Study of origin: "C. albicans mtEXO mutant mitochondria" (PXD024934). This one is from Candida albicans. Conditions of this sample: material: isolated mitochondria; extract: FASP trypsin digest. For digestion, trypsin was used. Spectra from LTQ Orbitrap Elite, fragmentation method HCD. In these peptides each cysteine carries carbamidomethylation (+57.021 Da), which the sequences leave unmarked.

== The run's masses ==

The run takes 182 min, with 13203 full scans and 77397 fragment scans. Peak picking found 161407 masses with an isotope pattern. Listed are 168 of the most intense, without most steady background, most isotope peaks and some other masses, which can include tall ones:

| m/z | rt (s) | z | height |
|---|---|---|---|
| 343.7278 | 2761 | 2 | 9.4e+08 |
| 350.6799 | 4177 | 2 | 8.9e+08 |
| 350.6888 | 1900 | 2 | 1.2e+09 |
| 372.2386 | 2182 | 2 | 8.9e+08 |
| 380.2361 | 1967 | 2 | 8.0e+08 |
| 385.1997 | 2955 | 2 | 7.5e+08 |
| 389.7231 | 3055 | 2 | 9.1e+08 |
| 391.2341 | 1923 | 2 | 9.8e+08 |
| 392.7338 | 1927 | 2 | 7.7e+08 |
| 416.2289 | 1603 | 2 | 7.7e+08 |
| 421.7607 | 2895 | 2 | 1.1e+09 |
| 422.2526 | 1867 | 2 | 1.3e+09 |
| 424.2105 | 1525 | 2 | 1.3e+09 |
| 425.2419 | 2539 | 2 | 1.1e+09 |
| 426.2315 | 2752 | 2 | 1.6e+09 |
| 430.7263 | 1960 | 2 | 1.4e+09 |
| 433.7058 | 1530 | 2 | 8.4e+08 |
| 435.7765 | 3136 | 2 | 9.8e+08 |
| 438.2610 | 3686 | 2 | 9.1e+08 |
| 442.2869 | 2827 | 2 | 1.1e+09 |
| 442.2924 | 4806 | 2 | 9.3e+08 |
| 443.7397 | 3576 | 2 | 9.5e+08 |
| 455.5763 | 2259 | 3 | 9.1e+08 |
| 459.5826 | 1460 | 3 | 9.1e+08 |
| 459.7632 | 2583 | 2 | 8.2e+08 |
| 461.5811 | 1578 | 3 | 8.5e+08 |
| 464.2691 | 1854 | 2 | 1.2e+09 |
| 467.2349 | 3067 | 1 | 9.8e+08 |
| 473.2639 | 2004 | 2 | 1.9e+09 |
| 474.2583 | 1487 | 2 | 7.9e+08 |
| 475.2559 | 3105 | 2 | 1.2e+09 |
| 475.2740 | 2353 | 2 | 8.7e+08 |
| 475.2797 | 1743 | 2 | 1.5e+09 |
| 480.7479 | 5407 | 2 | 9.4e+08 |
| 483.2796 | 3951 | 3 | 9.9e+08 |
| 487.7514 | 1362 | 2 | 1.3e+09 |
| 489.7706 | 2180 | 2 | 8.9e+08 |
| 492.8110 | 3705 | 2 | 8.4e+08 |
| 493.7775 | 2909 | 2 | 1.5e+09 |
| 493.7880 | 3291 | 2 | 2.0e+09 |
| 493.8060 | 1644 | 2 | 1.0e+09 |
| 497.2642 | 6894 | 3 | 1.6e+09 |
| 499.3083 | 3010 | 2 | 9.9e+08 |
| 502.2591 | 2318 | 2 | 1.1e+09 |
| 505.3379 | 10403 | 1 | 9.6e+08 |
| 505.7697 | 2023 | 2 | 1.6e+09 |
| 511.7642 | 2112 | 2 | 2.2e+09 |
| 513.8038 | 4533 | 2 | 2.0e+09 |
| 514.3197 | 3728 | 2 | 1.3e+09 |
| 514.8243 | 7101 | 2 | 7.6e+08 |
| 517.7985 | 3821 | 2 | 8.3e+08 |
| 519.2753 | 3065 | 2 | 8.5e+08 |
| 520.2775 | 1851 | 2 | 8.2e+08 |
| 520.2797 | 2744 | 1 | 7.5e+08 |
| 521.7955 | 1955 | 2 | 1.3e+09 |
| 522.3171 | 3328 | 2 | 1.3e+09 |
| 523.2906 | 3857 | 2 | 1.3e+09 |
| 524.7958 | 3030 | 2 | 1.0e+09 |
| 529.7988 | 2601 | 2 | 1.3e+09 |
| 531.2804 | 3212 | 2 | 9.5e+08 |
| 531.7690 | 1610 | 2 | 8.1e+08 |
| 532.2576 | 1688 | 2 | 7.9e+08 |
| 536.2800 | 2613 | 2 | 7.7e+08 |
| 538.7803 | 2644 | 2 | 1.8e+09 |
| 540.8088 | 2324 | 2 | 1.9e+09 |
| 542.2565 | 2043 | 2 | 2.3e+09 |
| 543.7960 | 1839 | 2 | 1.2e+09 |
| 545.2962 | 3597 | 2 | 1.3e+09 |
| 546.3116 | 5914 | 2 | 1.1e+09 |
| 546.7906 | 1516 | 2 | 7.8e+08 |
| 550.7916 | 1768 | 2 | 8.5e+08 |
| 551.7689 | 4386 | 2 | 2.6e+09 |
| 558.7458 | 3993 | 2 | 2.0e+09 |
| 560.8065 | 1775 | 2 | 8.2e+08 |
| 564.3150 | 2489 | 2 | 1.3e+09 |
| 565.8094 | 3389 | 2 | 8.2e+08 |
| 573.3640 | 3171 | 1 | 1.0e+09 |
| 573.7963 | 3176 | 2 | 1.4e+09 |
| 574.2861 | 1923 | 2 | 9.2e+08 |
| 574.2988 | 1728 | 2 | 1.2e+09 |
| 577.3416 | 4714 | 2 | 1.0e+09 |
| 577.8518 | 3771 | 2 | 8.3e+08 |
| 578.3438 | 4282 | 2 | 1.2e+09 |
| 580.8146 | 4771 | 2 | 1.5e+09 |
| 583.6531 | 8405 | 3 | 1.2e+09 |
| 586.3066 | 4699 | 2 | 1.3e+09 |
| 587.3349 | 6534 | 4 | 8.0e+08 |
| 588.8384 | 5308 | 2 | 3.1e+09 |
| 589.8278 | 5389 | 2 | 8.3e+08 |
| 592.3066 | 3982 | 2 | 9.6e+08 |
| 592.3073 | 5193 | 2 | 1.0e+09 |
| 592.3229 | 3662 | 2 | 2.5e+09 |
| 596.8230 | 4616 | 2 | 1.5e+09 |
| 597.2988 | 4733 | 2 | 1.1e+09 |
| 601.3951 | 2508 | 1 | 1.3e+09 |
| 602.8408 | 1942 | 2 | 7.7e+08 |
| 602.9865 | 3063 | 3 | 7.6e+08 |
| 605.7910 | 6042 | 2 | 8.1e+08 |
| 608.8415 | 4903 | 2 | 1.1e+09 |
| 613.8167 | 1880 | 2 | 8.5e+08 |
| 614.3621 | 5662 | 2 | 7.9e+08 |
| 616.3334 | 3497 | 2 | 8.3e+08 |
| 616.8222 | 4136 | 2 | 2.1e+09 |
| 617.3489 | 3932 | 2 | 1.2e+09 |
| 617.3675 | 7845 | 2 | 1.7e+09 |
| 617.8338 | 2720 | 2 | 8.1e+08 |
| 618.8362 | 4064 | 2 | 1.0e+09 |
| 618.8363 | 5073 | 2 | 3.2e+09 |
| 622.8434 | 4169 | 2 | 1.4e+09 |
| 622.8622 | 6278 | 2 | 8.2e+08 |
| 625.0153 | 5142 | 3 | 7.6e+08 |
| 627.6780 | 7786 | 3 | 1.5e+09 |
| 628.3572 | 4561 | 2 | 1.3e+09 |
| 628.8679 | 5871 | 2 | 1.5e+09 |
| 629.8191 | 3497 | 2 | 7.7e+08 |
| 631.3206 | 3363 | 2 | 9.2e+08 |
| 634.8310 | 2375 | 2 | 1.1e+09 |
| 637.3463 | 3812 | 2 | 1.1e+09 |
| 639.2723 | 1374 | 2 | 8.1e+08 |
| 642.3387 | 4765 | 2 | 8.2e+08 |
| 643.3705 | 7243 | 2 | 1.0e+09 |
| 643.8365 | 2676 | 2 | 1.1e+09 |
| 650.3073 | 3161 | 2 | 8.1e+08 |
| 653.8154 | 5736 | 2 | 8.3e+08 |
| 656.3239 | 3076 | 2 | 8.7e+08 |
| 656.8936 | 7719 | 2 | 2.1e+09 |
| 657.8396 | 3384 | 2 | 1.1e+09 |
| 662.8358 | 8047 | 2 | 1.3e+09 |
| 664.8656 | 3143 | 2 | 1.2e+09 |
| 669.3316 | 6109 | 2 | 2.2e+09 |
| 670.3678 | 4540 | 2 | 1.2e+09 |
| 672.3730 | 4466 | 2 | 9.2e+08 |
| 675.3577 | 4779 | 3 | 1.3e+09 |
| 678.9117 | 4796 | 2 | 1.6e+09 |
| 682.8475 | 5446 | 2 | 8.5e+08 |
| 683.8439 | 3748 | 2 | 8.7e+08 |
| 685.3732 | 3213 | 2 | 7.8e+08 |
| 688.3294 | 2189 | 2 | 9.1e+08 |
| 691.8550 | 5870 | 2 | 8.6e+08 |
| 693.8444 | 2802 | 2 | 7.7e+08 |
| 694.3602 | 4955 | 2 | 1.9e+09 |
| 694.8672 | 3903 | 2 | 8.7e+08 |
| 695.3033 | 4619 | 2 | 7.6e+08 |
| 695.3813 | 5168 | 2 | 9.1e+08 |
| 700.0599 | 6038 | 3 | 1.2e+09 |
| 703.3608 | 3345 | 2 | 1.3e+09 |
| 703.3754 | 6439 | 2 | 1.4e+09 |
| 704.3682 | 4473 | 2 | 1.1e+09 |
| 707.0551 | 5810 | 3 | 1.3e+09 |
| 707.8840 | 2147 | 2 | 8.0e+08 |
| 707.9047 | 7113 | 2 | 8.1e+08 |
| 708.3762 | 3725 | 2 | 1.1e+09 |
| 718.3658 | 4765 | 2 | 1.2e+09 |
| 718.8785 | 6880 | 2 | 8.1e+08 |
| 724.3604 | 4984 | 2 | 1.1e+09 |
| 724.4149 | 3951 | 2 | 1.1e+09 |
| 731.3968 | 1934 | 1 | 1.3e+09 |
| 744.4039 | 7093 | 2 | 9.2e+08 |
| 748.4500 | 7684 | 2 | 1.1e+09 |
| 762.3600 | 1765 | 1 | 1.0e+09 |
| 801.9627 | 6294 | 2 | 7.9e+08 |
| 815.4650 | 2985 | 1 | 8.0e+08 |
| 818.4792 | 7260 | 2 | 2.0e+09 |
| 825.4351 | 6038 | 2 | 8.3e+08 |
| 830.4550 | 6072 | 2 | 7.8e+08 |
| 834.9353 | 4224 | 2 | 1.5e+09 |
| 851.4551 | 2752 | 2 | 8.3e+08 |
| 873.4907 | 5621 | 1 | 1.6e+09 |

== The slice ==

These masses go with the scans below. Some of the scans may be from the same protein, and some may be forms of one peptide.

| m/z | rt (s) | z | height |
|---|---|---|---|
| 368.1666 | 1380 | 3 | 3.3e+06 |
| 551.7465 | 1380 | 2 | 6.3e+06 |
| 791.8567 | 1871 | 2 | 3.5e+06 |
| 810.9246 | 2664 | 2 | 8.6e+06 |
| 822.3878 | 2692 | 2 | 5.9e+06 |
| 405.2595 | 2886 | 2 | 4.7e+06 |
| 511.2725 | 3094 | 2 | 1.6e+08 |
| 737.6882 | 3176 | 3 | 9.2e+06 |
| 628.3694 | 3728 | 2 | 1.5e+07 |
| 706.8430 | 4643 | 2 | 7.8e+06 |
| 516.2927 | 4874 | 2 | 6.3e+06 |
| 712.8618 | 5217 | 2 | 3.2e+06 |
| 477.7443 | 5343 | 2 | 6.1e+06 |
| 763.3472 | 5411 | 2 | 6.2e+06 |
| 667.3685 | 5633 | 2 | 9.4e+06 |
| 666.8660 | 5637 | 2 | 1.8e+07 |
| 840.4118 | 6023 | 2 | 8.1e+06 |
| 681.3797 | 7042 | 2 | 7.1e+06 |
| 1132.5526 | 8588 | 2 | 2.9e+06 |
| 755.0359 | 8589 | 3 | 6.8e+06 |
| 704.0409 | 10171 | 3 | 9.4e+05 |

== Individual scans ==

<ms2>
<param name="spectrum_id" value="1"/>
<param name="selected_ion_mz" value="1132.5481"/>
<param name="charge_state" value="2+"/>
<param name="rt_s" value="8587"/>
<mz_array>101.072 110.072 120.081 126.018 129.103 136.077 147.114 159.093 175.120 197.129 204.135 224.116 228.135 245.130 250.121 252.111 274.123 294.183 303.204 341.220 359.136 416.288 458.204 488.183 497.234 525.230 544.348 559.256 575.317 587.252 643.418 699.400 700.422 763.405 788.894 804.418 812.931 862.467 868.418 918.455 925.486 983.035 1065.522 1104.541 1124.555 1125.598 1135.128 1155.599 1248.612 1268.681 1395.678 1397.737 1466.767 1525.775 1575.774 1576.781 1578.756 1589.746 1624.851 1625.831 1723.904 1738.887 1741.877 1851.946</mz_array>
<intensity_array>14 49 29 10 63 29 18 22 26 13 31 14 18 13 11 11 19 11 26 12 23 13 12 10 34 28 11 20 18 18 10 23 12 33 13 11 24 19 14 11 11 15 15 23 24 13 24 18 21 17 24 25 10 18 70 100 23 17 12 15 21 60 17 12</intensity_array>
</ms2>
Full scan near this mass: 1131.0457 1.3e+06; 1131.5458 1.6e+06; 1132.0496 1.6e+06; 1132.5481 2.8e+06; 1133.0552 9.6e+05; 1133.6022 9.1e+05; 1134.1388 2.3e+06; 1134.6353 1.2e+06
Suggested sequence: ICNHPFVFEEVESVLNSSR with an M+1 precursor (leaning)
Source protein: RSC chromatin remodeling complex ATPase subunit (STH1, A0A1D8PJG4), if the peptide is right
Fragment annotation: [(110.07, "immonium H"), (120.08, "immonium F"), (175.12, "y1"), (274.12, "b2"), (497.23, "a4"), (525.23, "b4"), (868.42, "b7"), (1248.61, "y11"), (1395.68, "y12"), (1738.89, "y15")]

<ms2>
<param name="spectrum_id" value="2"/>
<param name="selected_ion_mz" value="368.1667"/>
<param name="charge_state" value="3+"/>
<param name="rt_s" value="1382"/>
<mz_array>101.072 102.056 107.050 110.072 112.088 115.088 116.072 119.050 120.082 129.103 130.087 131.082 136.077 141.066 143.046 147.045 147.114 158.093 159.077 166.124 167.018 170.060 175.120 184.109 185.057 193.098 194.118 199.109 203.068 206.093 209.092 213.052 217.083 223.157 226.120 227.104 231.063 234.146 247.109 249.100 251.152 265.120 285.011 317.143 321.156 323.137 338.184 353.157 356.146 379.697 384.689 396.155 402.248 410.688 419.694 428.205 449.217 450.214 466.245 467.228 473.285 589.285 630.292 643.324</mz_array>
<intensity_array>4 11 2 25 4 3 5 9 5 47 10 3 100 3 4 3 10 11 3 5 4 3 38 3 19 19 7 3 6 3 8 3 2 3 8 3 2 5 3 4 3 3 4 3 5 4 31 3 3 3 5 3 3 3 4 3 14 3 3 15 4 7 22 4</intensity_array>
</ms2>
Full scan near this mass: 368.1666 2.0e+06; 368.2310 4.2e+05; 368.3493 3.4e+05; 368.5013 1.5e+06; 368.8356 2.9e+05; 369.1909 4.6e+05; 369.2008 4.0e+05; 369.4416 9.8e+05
Suggested sequence: DDNKYEYR (confident)
Source protein: fructose-2,6-bisphosphate 2-phosphatase (CAALFM_CR08550WA, Q5A340)
Fragment annotation: [(102.06, "immonium E"), (112.09, "immonium R-NH3"), (136.08, "immonium Y"), (158.09, "y1-NH3"), (175.12, "y1"), (203.07, "a2"), (213.05, "b2-H2O"), (231.06, "b2"), (321.16, "y2-NH3"), (338.18, "y2"), (379.70, "y5²⁺"), (428.21, "y6-NH3²⁺"), (449.22, "y3-H2O"), (467.23, "y3"), (630.29, "y4")]

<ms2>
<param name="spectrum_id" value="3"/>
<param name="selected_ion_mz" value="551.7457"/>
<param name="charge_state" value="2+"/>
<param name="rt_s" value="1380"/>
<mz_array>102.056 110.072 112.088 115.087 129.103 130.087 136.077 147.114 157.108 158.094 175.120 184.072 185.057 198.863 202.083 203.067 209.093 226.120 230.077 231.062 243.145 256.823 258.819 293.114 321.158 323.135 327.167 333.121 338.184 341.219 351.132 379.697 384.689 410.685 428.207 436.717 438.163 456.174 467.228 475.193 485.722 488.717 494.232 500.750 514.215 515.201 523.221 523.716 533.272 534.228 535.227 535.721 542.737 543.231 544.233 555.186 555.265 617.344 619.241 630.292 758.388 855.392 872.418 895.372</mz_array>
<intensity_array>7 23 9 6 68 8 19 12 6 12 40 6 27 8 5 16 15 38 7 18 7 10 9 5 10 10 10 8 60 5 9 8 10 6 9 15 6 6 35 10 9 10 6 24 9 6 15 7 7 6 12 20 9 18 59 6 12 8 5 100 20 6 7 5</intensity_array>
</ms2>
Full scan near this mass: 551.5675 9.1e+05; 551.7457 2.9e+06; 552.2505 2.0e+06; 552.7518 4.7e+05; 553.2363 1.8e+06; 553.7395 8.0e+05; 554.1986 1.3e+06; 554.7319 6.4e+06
Same neutral mass as scan 2, in a different charge state and at about the same time. Recurring here: that scan's b2, y1, y2, y3, y4 and y5²⁺.
Suggested sequence: DDNKYEYR (confident)
Source protein: fructose-2,6-bisphosphate 2-phosphatase (CAALFM_CR08550WA, Q5A340)
Fragment annotation: [(102.06, "immonium E"), (112.09, "immonium R-NH3"), (136.08, "immonium Y"), (157.11, "y1-H2O"), (158.09, "y1-NH3"), (175.12, "y1"), (202.08, "int. DN-CO"), (203.07, "a2"), (230.08, "int. DN"), (231.06, "b2"), (243.15, "int. NK"), (293.11, "int. YE"), (321.16, "y2-NH3"), (338.18, "y2"), (379.70, "y5²⁺"), (428.21, "y6-NH3²⁺"), (436.72, "y6²⁺"), (456.17, "b4-NH3"), (467.23, "y3"), (485.72, "y7-NH3²⁺"), (494.23, "y7²⁺"), (542.74, "parent-H2O²⁺"), (543.23, "parent-NH3²⁺"), (619.24, "b5-NH3"), (630.29, "y4"), (758.39, "y5")]

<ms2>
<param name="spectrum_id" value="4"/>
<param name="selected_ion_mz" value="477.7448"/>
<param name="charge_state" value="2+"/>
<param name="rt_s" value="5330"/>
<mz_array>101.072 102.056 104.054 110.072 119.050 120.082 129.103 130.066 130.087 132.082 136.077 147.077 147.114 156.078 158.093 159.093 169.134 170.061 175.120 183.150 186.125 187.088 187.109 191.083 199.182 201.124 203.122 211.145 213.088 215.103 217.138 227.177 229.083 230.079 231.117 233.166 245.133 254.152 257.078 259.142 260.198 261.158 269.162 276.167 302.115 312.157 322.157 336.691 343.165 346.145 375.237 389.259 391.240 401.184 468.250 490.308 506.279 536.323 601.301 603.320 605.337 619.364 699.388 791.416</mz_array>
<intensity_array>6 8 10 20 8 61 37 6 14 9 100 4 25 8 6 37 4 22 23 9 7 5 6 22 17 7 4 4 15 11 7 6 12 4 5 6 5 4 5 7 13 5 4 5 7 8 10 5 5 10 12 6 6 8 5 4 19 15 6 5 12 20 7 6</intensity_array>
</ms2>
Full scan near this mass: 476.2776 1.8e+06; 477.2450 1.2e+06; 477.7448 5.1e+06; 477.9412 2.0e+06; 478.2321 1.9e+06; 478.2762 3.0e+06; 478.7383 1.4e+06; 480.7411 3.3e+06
Suggested sequence: YWDVMIK (confident)
Source protein: SEC14 homolog 3 (PDR16, A0A1D8PD50)
Fragment annotation: [(104.05, "immonium M"), (129.10, "y1-H2O"), (130.09, "y1-NH3"), (136.08, "immonium Y"), (147.11, "y1"), (159.09, "immonium W"), (260.20, "y2"), (322.16, "a2"), (346.15, "int. DVM"), (391.24, "y3"), (401.18, "int. WDV"), (490.31, "y4"), (605.34, "y5"), (791.42, "y6")]
Another precursor seems to contribute: YKPDVPILMVTR (3+), giving y1 175.12, y2 276.17, y3 375.24, y4 506.28, b5 603.32, y5 619.36

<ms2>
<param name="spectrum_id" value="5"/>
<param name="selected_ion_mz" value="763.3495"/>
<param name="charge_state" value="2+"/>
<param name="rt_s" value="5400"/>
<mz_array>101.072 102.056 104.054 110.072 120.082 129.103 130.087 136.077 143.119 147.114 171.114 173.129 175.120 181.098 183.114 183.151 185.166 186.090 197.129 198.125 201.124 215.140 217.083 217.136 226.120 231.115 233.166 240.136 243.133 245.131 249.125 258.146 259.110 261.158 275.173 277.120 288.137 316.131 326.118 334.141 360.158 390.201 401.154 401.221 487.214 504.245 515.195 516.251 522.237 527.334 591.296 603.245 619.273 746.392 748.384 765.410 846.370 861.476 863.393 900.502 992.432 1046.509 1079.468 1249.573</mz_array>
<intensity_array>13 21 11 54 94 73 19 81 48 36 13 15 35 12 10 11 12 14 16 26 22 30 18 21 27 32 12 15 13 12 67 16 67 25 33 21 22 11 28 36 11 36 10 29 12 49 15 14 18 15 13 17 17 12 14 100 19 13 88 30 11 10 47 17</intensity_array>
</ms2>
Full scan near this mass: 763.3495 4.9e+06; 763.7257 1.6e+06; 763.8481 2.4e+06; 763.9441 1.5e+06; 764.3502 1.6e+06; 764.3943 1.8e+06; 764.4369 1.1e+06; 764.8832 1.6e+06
Suggested sequence: EFGISEPFDNENK (confident)
Source protein: SEC14 homolog 3 (PDR16, A0A1D8PD50)
Fragment annotation: [(102.06, "a1"), (120.08, "immonium F"), (129.10, "y1-H2O"), (130.09, "y1-NH3"), (143.12, "int. GI-CO"), (147.11, "y1"), (171.11, "int. GI"), (173.13, "int. IS-CO"), (183.11, "int. IS-H2O"), (201.12, "int. IS"), (217.08, "int. SE"), (217.14, "int. PF-CO"), (240.14, "int. GIS-H2O"), (245.13, "int. PF"), (249.13, "a2"), (258.15, "int. GIS"), (259.11, "b2-H2O"), (261.16, "y2"), (277.12, "b2"), (316.13, "b3-H2O"), (334.14, "b3"), (360.16, "int. PFD"), (390.20, "y3"), (487.21, "y4-NH3"), (504.25, "y4"), (516.25, "b5-H2O"), (603.25, "int. PFDNE"), (619.27, "y5"), (846.37, "y7-NH3"), (863.39, "y7"), (992.43, "y8"), (1079.47, "y9"), (1249.57, "y11")]

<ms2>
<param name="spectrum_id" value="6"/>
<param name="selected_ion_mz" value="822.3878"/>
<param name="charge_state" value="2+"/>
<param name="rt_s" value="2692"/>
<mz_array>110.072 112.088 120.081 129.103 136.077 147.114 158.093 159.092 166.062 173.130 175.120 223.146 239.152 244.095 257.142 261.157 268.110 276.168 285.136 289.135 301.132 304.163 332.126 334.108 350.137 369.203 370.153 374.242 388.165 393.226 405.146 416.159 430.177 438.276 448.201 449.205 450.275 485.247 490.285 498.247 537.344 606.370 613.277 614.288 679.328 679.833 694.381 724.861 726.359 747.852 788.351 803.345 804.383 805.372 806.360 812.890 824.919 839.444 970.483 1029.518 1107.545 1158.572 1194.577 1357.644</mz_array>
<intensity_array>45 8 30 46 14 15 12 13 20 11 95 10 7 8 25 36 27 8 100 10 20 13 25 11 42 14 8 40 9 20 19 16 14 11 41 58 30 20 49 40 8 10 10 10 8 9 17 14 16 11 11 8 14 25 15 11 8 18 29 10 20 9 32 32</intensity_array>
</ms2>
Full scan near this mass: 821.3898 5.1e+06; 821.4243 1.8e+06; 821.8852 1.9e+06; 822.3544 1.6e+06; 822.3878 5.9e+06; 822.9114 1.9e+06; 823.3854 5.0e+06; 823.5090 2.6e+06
Suggested sequence: FHYSHMIIDEGHR with an M+2 precursor (confident)
Source protein: RSC chromatin remodeling complex ATPase subunit (STH1, A0A1D8PJG4)
Fragment annotation: [(110.07, "immonium H"), (112.09, "immonium R-NH3"), (120.08, "immonium F"), (136.08, "immonium Y"), (158.09, "y1-NH3"), (175.12, "y1"), (257.14, "a2"), (285.14, "b2"), (301.13, "int. HY"), (369.20, "y3"), (370.15, "int. HYS-H2O"), (388.17, "int. HYS"), (448.20, "b3"), (498.25, "y4"), (613.28, "y5"), (679.33, "y11²⁺"), (679.83, "y11²⁺ iso1"), (726.36, "y6"), (747.85, "y12²⁺"), (803.35, "b6"), (839.44, "y7"), (970.48, "y8"), (1029.52, "b8"), (1107.55, "y9"), (1194.58, "y10"), (1357.64, "y11")]

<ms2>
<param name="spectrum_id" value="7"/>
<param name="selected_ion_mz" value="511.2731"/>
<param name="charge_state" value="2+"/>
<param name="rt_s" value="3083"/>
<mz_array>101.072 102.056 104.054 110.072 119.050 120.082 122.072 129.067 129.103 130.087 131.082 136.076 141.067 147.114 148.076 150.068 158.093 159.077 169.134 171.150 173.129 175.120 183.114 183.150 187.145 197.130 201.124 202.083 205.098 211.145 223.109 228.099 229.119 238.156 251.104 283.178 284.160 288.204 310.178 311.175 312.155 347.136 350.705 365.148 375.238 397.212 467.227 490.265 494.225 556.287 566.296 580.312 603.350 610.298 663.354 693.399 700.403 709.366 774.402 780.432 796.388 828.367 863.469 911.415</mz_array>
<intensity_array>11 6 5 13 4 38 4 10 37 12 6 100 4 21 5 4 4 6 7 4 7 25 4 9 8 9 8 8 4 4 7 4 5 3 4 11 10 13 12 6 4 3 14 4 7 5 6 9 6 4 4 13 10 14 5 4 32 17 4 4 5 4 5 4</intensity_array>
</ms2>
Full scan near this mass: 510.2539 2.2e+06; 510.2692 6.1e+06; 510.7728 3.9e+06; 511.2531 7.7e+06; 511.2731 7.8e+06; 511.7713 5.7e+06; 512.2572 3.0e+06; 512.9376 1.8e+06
Suggested sequence: FGFLTGNHK with an M+1 precursor (tentative); else ASSLSNLAMK (doubtful)
More than one sequence is compatible with the scan.
Source protein: Protein BZZ1 (BZZ1, A0A1D8PJ75), if the peptide is right
Fragment annotation for the first candidate: [(110.07, "immonium H"), (120.08, "immonium F"), (129.10, "y1-H2O"), (130.09, "y1-NH3"), (147.11, "y1"), (205.10, "b2"), (556.29, "y5"), (566.30, "b5")]

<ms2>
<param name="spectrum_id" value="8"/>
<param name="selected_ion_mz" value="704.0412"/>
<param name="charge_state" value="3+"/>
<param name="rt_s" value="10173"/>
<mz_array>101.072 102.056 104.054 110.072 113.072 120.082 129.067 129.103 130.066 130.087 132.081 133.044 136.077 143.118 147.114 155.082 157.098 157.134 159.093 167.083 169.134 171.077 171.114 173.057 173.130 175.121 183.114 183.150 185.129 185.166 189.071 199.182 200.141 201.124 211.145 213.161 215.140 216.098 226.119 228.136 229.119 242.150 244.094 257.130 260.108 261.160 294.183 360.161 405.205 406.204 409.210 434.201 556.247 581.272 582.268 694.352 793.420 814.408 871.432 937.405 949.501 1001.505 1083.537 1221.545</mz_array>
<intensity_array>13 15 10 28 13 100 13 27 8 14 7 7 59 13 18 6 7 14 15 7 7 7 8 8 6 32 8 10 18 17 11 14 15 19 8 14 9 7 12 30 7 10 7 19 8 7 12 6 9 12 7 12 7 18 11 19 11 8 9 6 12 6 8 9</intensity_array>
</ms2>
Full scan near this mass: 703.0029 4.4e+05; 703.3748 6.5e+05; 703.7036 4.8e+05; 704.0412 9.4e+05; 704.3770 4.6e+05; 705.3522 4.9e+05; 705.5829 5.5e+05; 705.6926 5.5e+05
Suggested sequence: VIDYMPAGQDSLALLIDFK with an M+1 precursor (tentative)
Source protein: SEC14 homolog 3 (PDR16, A0A1D8PD50), if the peptide is right
Fragment annotation: [(101.07, "immonium Q"), (104.05, "immonium M"), (120.08, "immonium F"), (129.10, "y1-H2O"), (130.09, "y1-NH3"), (136.08, "immonium Y"), (147.11, "y1"), (185.17, "a2"), (213.16, "b2"), (226.12, "int. PAG"), (294.18, "y2"), (409.21, "y3")]

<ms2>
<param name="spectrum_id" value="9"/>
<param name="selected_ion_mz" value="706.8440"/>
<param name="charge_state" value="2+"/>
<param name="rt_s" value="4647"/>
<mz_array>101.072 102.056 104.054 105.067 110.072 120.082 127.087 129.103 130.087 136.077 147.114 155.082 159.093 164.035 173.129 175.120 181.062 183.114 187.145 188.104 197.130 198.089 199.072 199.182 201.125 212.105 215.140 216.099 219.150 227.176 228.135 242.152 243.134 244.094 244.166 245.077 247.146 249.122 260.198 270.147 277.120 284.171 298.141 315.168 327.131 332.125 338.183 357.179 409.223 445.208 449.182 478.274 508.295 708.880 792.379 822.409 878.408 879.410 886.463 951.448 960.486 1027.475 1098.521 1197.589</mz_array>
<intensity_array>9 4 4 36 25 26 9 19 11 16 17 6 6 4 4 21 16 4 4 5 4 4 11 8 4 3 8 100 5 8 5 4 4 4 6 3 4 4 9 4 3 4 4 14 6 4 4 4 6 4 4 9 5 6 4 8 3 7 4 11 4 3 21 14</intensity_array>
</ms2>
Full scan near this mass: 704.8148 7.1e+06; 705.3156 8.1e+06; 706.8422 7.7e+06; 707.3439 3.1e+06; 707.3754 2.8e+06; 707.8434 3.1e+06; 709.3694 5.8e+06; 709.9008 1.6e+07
Suggested sequence: SQVFEDTQSMLK (confident)
Source protein: fructose-2,6-bisphosphate 2-phosphatase (CAALFM_CR08550WA, Q5A340)
Fragment annotation: [(101.07, "immonium Q"), (102.06, "immonium E"), (104.05, "immonium M"), (120.08, "immonium F"), (129.10, "y1-H2O"), (130.09, "y1-NH3"), (147.11, "y1"), (188.10, "a2"), (198.09, "b2-H2O"), (199.07, "b2-NH3"), (216.10, "b2"), (219.15, "int. VF-CO"), (228.14, "int. QV"), (245.08, "int. ED"), (247.15, "int. VF"), (249.12, "int. FE-CO"), (260.20, "y2"), (277.12, "int. FE"), (298.14, "b3-NH3"), (315.17, "b3"), (445.21, "b4-NH3"), (478.27, "y4"), (822.41, "y7"), (951.45, "y8"), (1098.52, "y9"), (1197.59, "y10")]

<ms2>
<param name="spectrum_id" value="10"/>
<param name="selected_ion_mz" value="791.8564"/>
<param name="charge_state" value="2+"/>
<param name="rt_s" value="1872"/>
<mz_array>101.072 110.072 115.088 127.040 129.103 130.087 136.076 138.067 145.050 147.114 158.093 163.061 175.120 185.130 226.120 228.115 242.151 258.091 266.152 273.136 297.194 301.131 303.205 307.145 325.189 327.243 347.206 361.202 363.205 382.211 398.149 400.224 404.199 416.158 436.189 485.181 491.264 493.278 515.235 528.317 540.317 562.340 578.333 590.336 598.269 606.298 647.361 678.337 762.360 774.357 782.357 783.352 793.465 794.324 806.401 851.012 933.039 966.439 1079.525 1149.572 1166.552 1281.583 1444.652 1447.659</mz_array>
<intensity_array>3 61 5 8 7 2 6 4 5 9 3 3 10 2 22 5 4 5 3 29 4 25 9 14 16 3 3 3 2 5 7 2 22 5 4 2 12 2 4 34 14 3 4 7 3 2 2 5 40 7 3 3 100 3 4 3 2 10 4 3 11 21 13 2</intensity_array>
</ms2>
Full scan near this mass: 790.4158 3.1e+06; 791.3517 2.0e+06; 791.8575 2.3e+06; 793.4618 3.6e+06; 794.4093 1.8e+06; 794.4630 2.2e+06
Suggested sequence: HYDSLCQTTETAR with an M+1 precursor (confident)
Source protein: Protein BZZ1 (BZZ1, A0A1D8PJ75)
Fragment annotation: [(101.07, "immonium Q"), (110.07, "immonium H"), (136.08, "immonium Y"), (158.09, "y1-NH3"), (175.12, "y1"), (273.14, "a2"), (301.13, "b2"), (347.21, "y3"), (398.15, "b3-H2O"), (416.16, "b3"), (485.18, "b4-H2O"), (598.27, "b5-H2O"), (678.34, "y6"), (782.36, "parent-H2O²⁺"), (806.40, "y7"), (966.44, "y8"), (1079.53, "y9"), (1166.55, "y10"), (1281.58, "y11"), (1444.65, "y12")]

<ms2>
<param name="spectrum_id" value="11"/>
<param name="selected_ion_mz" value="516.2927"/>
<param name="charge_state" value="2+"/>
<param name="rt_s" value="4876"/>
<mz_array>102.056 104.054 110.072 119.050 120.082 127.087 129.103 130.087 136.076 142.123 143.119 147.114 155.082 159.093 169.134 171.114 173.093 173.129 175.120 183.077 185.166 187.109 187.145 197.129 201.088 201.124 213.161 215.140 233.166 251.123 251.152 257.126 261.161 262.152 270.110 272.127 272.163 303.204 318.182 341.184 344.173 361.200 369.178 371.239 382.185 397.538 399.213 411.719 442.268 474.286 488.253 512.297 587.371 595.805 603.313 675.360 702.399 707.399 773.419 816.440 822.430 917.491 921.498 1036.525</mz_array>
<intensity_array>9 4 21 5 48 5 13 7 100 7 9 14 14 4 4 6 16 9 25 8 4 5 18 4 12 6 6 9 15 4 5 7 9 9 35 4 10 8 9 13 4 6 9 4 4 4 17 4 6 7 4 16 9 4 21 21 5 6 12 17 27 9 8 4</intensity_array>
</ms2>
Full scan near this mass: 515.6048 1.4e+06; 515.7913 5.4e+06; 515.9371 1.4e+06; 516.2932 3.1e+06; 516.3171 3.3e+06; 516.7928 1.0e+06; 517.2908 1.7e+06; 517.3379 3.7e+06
Suggested sequence: LTNDLIWR with an M+1 precursor (confident)
Source protein: RSC chromatin remodeling complex ATPase subunit (STH1, A0A1D8PJG4)
Fragment annotation: [(159.09, "immonium W"), (175.12, "y1"), (187.15, "a2"), (197.13, "b2-H2O"), (215.14, "b2"), (344.17, "y2-NH3"), (361.20, "y2"), (474.29, "y3"), (587.37, "y4"), (702.40, "y5"), (816.44, "y6"), (917.49, "y7")]

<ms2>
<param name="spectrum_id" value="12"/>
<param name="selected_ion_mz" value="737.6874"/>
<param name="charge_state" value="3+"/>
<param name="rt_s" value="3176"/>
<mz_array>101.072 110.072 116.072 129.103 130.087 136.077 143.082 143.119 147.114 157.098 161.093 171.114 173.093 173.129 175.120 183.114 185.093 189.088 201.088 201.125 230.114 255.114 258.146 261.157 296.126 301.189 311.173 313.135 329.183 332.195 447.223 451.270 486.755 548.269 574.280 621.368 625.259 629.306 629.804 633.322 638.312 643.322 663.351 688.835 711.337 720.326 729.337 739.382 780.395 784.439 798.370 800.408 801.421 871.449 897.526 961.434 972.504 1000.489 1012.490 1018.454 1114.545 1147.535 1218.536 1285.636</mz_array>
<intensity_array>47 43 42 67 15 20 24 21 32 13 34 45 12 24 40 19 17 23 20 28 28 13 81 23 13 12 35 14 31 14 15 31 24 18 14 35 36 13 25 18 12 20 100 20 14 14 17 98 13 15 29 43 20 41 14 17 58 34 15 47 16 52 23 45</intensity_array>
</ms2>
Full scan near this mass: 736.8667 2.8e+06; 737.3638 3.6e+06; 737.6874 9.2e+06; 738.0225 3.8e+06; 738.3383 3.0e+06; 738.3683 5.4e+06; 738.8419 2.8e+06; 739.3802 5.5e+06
Suggested sequence: STPSSESHIPSEPELTQEQK (fairly confident)
Source protein: SEC14 homolog 3 (PDR16, A0A1D8PD50)
Fragment annotation: [(101.07, "immonium Q"), (110.07, "immonium H"), (129.10, "y1-H2O"), (130.09, "y1-NH3"), (147.11, "y1"), (161.09, "a2"), (189.09, "b2"), (258.15, "a3"), (486.76, "y8²⁺"), (625.26, "int. PSSESH"), (633.32, "y5"), (643.32, "y11²⁺"), (972.50, "y8"), (1285.64, "y11")]

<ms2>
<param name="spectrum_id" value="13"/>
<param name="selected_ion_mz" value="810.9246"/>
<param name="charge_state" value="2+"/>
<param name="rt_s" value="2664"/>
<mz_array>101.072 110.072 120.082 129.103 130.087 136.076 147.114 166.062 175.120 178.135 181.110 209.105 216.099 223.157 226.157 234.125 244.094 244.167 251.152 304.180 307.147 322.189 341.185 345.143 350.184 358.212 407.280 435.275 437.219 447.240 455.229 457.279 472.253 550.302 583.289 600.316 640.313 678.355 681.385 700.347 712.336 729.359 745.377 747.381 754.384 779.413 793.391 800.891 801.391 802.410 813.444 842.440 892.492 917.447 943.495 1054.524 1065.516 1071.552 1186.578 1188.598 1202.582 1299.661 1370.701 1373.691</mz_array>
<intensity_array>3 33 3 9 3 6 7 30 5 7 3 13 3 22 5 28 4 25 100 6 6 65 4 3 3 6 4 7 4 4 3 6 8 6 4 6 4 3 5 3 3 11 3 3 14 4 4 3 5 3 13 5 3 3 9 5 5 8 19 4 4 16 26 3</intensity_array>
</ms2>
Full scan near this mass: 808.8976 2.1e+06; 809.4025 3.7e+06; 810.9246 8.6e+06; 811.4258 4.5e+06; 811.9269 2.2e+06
Suggested sequence: LHAIDQTIEQNNPK (confident)
Source protein: Protein BZZ1 (BZZ1, A0A1D8PJ75)
Fragment annotation: [(101.07, "immonium Q"), (110.07, "immonium H"), (129.10, "y1-H2O"), (130.09, "y1-NH3"), (147.11, "y1"), (181.11, "int. HA-CO"), (209.11, "int. HA"), (216.10, "int. DQ-CO"), (223.16, "a2"), (226.16, "y2-H2O"), (244.09, "int. DQ"), (244.17, "y2"), (251.15, "b2"), (304.18, "b3-H2O"), (322.19, "b3"), (341.19, "y3-NH3"), (345.14, "int. DQT"), (358.21, "y3"), (407.28, "a4"), (435.28, "b4"), (437.22, "int. HAID"), (455.23, "y4-NH3"), (472.25, "y4"), (550.30, "b5"), (583.29, "y5-NH3"), (600.32, "y5"), (678.36, "b6"), (712.34, "y6-NH3"), (729.36, "y6"), (745.38, "y13-H2O²⁺"), (754.38, "y13²⁺"), (779.41, "b7"), (802.41, "parent-NH3²⁺"), (842.44, "y7"), (892.49, "b8"), (943.50, "y8"), (1054.52, "y9-NH3"), (1071.55, "y9"), (1186.58, "y10"), (1299.66, "y11"), (1370.70, "y12")]

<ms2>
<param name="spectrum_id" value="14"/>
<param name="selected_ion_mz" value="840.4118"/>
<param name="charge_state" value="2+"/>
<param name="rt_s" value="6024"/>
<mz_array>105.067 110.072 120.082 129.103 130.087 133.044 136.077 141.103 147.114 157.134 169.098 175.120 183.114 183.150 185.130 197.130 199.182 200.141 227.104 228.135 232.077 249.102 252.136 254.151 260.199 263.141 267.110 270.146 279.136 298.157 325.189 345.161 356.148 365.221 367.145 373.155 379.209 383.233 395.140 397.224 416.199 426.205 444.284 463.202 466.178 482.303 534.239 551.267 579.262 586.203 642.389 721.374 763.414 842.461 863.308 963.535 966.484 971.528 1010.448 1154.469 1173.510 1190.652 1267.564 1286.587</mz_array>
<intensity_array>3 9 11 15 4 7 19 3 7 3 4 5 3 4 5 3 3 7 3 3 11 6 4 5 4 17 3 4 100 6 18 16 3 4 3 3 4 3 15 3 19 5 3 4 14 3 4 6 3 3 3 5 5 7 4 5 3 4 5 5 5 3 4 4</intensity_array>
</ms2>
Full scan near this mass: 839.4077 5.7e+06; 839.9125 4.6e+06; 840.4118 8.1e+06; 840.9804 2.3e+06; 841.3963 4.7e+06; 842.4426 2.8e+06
Suggested sequence: SCNGANLTVWTSTLR (fairly confident)
Source protein: fructose-2,6-bisphosphate 2-phosphatase (CAALFM_CR08550WA, Q5A340)
Fragment annotation: [(133.04, "immonium C(cam)"), (175.12, "y1"), (586.20, "b6-H2O"), (763.41, "y6"), (963.54, "y8"), (1190.65, "y10")]

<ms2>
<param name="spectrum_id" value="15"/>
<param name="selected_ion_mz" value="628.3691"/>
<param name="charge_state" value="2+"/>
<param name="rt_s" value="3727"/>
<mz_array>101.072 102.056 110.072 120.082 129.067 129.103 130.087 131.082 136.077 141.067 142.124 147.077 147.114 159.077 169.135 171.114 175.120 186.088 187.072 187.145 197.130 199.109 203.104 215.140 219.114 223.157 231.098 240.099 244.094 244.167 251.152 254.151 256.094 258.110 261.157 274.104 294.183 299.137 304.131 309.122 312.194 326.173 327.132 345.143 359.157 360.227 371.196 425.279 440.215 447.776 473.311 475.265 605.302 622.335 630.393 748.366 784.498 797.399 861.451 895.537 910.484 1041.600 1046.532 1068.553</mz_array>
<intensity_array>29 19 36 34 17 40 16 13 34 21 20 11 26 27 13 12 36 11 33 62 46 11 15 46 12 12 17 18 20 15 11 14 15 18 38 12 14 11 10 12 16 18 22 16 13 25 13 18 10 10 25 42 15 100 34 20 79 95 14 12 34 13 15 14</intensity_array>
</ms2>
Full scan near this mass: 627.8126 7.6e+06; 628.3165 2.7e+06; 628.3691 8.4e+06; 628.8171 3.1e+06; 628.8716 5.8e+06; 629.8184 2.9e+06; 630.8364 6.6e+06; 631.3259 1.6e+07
Suggested sequence: ITEQPTILVGGK (confident)
Source protein: RSC chromatin remodeling complex ATPase subunit (STH1, A0A1D8PJG4)
Fragment annotation: [(101.07, "immonium Q"), (102.06, "immonium E"), (129.10, "y1-H2O"), (130.09, "y1-NH3"), (147.11, "y1"), (187.15, "a2"), (197.13, "b2-H2O"), (215.14, "b2"), (261.16, "y3"), (294.18, "int. PTI-H2O"), (312.19, "int. PTI"), (326.17, "b3-H2O"), (359.16, "int. TEQ"), (360.23, "y4"), (425.28, "int. PTIL"), (447.78, "y9-H2O²⁺"), (473.31, "y5"), (784.50, "y8"), (895.54, "y9-NH3"), (1041.60, "y10")]

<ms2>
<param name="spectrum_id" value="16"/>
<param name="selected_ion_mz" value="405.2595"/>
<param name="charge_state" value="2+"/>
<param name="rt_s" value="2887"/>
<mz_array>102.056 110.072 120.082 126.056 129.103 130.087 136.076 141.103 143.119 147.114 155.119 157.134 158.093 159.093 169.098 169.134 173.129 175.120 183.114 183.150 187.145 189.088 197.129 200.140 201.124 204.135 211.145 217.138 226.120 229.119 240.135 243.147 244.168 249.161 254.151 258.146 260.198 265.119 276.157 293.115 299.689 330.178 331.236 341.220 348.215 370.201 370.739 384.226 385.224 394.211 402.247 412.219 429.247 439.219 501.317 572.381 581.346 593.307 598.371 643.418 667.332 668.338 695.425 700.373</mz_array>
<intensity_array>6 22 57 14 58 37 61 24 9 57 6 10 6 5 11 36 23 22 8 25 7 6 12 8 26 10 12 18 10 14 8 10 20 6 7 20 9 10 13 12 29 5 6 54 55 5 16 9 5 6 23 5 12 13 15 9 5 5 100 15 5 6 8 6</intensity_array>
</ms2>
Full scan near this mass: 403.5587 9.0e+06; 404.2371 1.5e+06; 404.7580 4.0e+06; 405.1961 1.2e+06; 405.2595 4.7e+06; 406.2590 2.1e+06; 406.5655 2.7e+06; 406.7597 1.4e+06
Suggested sequence: IPPVGIGR with an M+1 precursor (confident)
Source protein: SEC14 homolog 3 (PDR16, A0A1D8PD50)
Fragment annotation: [(158.09, "y1-NH3"), (175.12, "y1"), (183.15, "a2"), (211.15, "b2"), (254.15, "int. PVG"), (299.69, "y6²⁺"), (348.22, "y7²⁺"), (385.22, "y4-NH3"), (402.25, "y4"), (501.32, "y5"), (581.35, "y6-NH3"), (598.37, "y6"), (695.43, "y7")]

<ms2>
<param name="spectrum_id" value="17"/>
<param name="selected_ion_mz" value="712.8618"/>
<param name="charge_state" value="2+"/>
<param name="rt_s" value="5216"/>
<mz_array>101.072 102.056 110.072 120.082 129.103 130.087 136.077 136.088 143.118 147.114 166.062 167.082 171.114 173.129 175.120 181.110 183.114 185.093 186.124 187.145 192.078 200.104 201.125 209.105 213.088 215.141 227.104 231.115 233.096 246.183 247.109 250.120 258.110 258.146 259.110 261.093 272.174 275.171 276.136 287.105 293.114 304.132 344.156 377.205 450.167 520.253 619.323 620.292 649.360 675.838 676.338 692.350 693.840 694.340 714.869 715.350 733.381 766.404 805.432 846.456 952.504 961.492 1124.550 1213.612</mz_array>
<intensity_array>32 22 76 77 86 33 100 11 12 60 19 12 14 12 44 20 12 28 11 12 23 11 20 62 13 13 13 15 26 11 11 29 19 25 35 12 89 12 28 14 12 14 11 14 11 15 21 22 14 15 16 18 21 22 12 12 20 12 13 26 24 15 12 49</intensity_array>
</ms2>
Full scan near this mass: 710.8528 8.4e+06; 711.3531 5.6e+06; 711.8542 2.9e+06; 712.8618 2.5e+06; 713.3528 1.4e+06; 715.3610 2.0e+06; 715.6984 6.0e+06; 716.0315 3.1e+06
Suggested sequence: QTNQFLDSLTEK with an M+1 precursor (confident)
Source protein: RSC chromatin remodeling complex ATPase subunit (STH1, A0A1D8PJG4)
Fragment annotation: [(101.07, "a1"), (102.06, "immonium E"), (120.08, "immonium F"), (129.10, "y1-H2O"), (130.09, "y1-NH3"), (147.11, "y1"), (213.09, "b2-NH3"), (258.15, "y2-H2O"), (344.16, "b3"), (377.21, "y3"), (692.35, "y6"), (715.35, "b6-NH3"), (805.43, "y7"), (952.50, "y8")]

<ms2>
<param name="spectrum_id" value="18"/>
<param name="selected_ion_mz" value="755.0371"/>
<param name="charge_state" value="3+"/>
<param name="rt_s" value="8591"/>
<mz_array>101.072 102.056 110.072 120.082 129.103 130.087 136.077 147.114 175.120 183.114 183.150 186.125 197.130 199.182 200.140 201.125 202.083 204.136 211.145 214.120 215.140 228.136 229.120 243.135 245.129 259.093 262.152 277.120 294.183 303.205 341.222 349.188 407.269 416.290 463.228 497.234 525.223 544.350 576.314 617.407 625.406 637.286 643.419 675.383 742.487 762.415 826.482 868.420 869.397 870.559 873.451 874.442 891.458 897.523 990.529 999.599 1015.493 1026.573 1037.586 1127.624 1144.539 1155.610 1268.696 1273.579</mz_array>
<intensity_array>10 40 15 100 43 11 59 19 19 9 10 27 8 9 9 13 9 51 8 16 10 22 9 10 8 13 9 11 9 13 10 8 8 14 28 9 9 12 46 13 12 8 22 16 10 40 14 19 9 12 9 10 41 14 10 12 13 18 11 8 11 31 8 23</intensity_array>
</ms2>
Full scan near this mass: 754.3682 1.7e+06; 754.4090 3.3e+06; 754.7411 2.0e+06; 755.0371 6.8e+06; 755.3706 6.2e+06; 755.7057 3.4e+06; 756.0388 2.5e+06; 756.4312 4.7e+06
Suggested sequence: ICNHPFVFEEVESVLNSSR (confident)
Source protein: RSC chromatin remodeling complex ATPase subunit (STH1, A0A1D8PJG4)
Fragment annotation: [(102.06, "immonium E"), (110.07, "immonium H"), (120.08, "immonium F"), (175.12, "y1"), (245.13, "y2-NH3"), (262.15, "y2"), (349.19, "y3"), (463.23, "y4"), (497.23, "a4"), (525.22, "b4"), (576.31, "y5"), (637.29, "b10²⁺"), (675.38, "y6"), (762.42, "y7"), (868.42, "b7"), (873.45, "y8-H2O"), (874.44, "y8-NH3"), (891.46, "y8"), (990.53, "y9"), (1015.49, "b8"), (1144.54, "b9"), (1273.58, "b10")]

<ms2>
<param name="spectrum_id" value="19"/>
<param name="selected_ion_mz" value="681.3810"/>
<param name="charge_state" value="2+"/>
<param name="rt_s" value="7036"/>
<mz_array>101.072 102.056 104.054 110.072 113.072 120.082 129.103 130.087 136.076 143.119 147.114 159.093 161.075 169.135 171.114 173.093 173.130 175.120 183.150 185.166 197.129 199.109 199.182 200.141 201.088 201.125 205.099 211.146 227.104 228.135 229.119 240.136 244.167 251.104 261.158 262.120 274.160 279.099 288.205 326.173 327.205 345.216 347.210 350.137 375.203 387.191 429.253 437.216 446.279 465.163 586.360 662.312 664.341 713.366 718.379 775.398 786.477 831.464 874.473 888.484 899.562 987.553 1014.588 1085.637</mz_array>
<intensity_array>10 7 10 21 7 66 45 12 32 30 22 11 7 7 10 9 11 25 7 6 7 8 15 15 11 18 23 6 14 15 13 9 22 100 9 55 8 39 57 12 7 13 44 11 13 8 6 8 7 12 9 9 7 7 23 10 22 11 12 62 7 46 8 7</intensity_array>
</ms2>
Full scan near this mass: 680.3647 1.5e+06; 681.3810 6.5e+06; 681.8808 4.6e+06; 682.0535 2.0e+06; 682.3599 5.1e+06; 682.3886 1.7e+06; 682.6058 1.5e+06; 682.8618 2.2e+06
Suggested sequence: FGGIVGLSEVDLR (confident)
Source protein: SEC14 homolog 3 (PDR16, A0A1D8PD50)
Fragment annotation: [(102.06, "immonium E"), (120.08, "immonium F"), (175.12, "y1"), (205.10, "b2"), (228.14, "int. GGI"), (262.12, "b3"), (288.21, "y2"), (327.21, "int. GGIV"), (347.21, "a4"), (375.20, "b4"), (387.19, "int. GLSE"), (718.38, "y6"), (831.46, "y7"), (888.48, "y8"), (987.55, "y9")]
Another precursor seems to contribute: DYADISIAVATPK (2+), giving y1 147.11, y2 244.17, b2 279.10, y3 345.22, b3 350.14, b4 465.16, y6 586.36, y8 786.48, y9 899.56, y10 1014.59

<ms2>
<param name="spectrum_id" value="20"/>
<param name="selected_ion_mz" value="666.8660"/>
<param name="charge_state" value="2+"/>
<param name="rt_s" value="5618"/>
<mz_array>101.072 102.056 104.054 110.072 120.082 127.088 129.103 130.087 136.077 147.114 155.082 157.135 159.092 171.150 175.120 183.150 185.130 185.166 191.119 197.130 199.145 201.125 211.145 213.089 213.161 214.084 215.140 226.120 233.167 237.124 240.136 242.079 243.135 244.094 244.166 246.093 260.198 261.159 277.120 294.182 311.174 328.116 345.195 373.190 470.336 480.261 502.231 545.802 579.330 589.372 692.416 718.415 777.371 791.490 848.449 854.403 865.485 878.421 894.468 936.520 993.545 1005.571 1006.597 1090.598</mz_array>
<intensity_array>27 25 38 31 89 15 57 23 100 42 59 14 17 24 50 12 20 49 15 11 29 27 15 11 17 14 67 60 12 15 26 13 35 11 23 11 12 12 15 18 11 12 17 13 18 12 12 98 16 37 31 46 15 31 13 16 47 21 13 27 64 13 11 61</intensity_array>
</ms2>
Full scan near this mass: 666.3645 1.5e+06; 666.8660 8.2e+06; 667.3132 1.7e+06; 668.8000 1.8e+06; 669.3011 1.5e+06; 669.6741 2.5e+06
Suggested sequence: LEPGAFETIVTR (confident)
Source protein: fructose-2,6-bisphosphate 2-phosphatase (CAALFM_CR08550WA, Q5A340)
Fragment annotation: [(102.06, "immonium E"), (120.08, "immonium F"), (175.12, "y1"), (215.14, "a2"), (226.12, "int. PGA"), (243.14, "b2"), (373.19, "int. PGAF"), (502.23, "int. PGAFE"), (545.80, "y10²⁺"), (589.37, "y5"), (718.42, "y6"), (865.49, "y7"), (936.52, "y8"), (993.55, "y9"), (1090.60, "y10")]

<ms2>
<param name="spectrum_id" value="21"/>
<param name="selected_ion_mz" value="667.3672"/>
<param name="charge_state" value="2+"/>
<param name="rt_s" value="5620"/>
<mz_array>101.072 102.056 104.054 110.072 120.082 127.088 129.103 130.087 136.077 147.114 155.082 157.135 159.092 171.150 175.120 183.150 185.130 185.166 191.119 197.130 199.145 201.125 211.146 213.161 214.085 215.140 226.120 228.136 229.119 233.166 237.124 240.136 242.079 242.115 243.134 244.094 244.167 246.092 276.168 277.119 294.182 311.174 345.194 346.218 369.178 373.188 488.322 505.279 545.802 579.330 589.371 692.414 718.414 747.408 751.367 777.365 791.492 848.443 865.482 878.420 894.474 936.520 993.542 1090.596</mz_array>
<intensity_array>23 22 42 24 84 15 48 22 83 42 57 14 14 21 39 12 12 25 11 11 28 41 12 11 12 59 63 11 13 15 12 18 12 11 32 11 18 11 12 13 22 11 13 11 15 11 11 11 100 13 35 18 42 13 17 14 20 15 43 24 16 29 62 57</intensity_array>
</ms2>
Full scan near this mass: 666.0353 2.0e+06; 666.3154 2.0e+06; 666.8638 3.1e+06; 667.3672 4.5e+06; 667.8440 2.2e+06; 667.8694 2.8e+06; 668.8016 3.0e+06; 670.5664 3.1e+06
Suggested sequence: LEPGAFETIVTR with an M+1 precursor (confident)
Source protein: fructose-2,6-bisphosphate 2-phosphatase (CAALFM_CR08550WA, Q5A340)
Fragment annotation: [(102.06, "immonium E"), (120.08, "immonium F"), (175.12, "y1"), (215.14, "a2"), (226.12, "int. PGA"), (243.13, "b2"), (276.17, "y2"), (373.19, "int. PGAF"), (488.32, "y4"), (545.80, "y10²⁺"), (589.37, "y5"), (718.41, "y6"), (865.48, "y7"), (936.52, "y8"), (993.54, "y9"), (1090.60, "y10")]

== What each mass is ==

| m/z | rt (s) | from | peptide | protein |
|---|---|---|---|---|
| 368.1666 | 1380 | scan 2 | DDNKYEYR | fructose-2,6-bisphosphate 2-phosphatase (Q5A340) |
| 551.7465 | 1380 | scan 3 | DDNKYEYR | fructose-2,6-bisphosphate 2-phosphatase (Q5A340) |
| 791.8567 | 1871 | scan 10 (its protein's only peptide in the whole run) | HYDSLCQTTETAR with an M+1 precursor | BZZ1 (rests on one peptide) |
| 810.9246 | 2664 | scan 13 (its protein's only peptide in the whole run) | LHAIDQTIEQNNPK | BZZ1 (rests on one peptide) |
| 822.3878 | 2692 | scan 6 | FHYSHMIIDEGHR with an M+2 precursor | STH1 |
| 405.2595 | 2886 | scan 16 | IPPVGIGR with an M+1 precursor | PDR16 |
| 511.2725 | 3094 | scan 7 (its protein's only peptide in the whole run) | FGFLTGNHK with an M+1 precursor (uncertain) | BZZ1, if the peptide is right (rests on one peptide) |
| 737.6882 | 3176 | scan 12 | STPSSESHIPSEPELTQEQK | PDR16 |
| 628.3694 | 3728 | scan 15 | ITEQPTILVGGK | STH1 |
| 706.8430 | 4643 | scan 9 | SQVFEDTQSMLK | fructose-2,6-bisphosphate 2-phosphatase (Q5A340) |
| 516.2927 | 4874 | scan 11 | LTNDLIWR with an M+1 precursor | STH1 |
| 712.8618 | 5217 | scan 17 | QTNQFLDSLTEK with an M+1 precursor | STH1 |
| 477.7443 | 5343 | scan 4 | YWDVMIK | PDR16 |
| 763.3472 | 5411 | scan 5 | EFGISEPFDNENK | PDR16 |
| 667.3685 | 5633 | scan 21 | LEPGAFETIVTR with an M+1 precursor | fructose-2,6-bisphosphate 2-phosphatase (Q5A340) |
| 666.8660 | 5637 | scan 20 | LEPGAFETIVTR | fructose-2,6-bisphosphate 2-phosphatase (Q5A340) |
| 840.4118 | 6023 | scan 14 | SCNGANLTVWTSTLR | fructose-2,6-bisphosphate 2-phosphatase (Q5A340) |
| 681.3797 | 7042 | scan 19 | FGGIVGLSEVDLR | PDR16 |
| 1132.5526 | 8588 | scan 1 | ICNHPFVFEEVESVLNSSR with an M+1 precursor (uncertain) | STH1, if the peptide is right |
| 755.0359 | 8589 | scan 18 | ICNHPFVFEEVESVLNSSR | STH1 |
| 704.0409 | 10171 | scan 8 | VIDYMPAGQDSLALLIDFK with an M+1 precursor (only a guess) | PDR16, if the peptide is right |

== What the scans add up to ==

- Scans 2, 3, 9, 14, 20 and 21: 4 peptides of fructose-2,6-bisphosphate 2-phosphatase (CAALFM_CR08550WA, Q5A340). These scans cover residues 27-38, 159-173, 221-228 and 292-303 of its 342 residues.
- Scans 4, 5, 12, 16 and 19: 5 peptides of SEC14 homolog 3 (PDR16, A0A1D8PD50). These scans cover residues 51-70, 143-155, 238-245, 322-328 and 344-356 of its 369 residues. Scan 8 may belong here too.
- Scans 6, 11, 15, 17 and 18: 5 peptides of RSC chromatin remodeling complex ATPase subunit (STH1, A0A1D8PJG4). These scans cover residues 426-437, 489-500, 619-631 and 791-817 of its 1302 residues. Scan 1 may belong here too.
- Scans 10 and 13: 2 peptides of Protein BZZ1 (BZZ1, A0A1D8PJ75). These scans cover residues 157-169 and 257-270 of its 620 residues. Scan 7 may belong here too.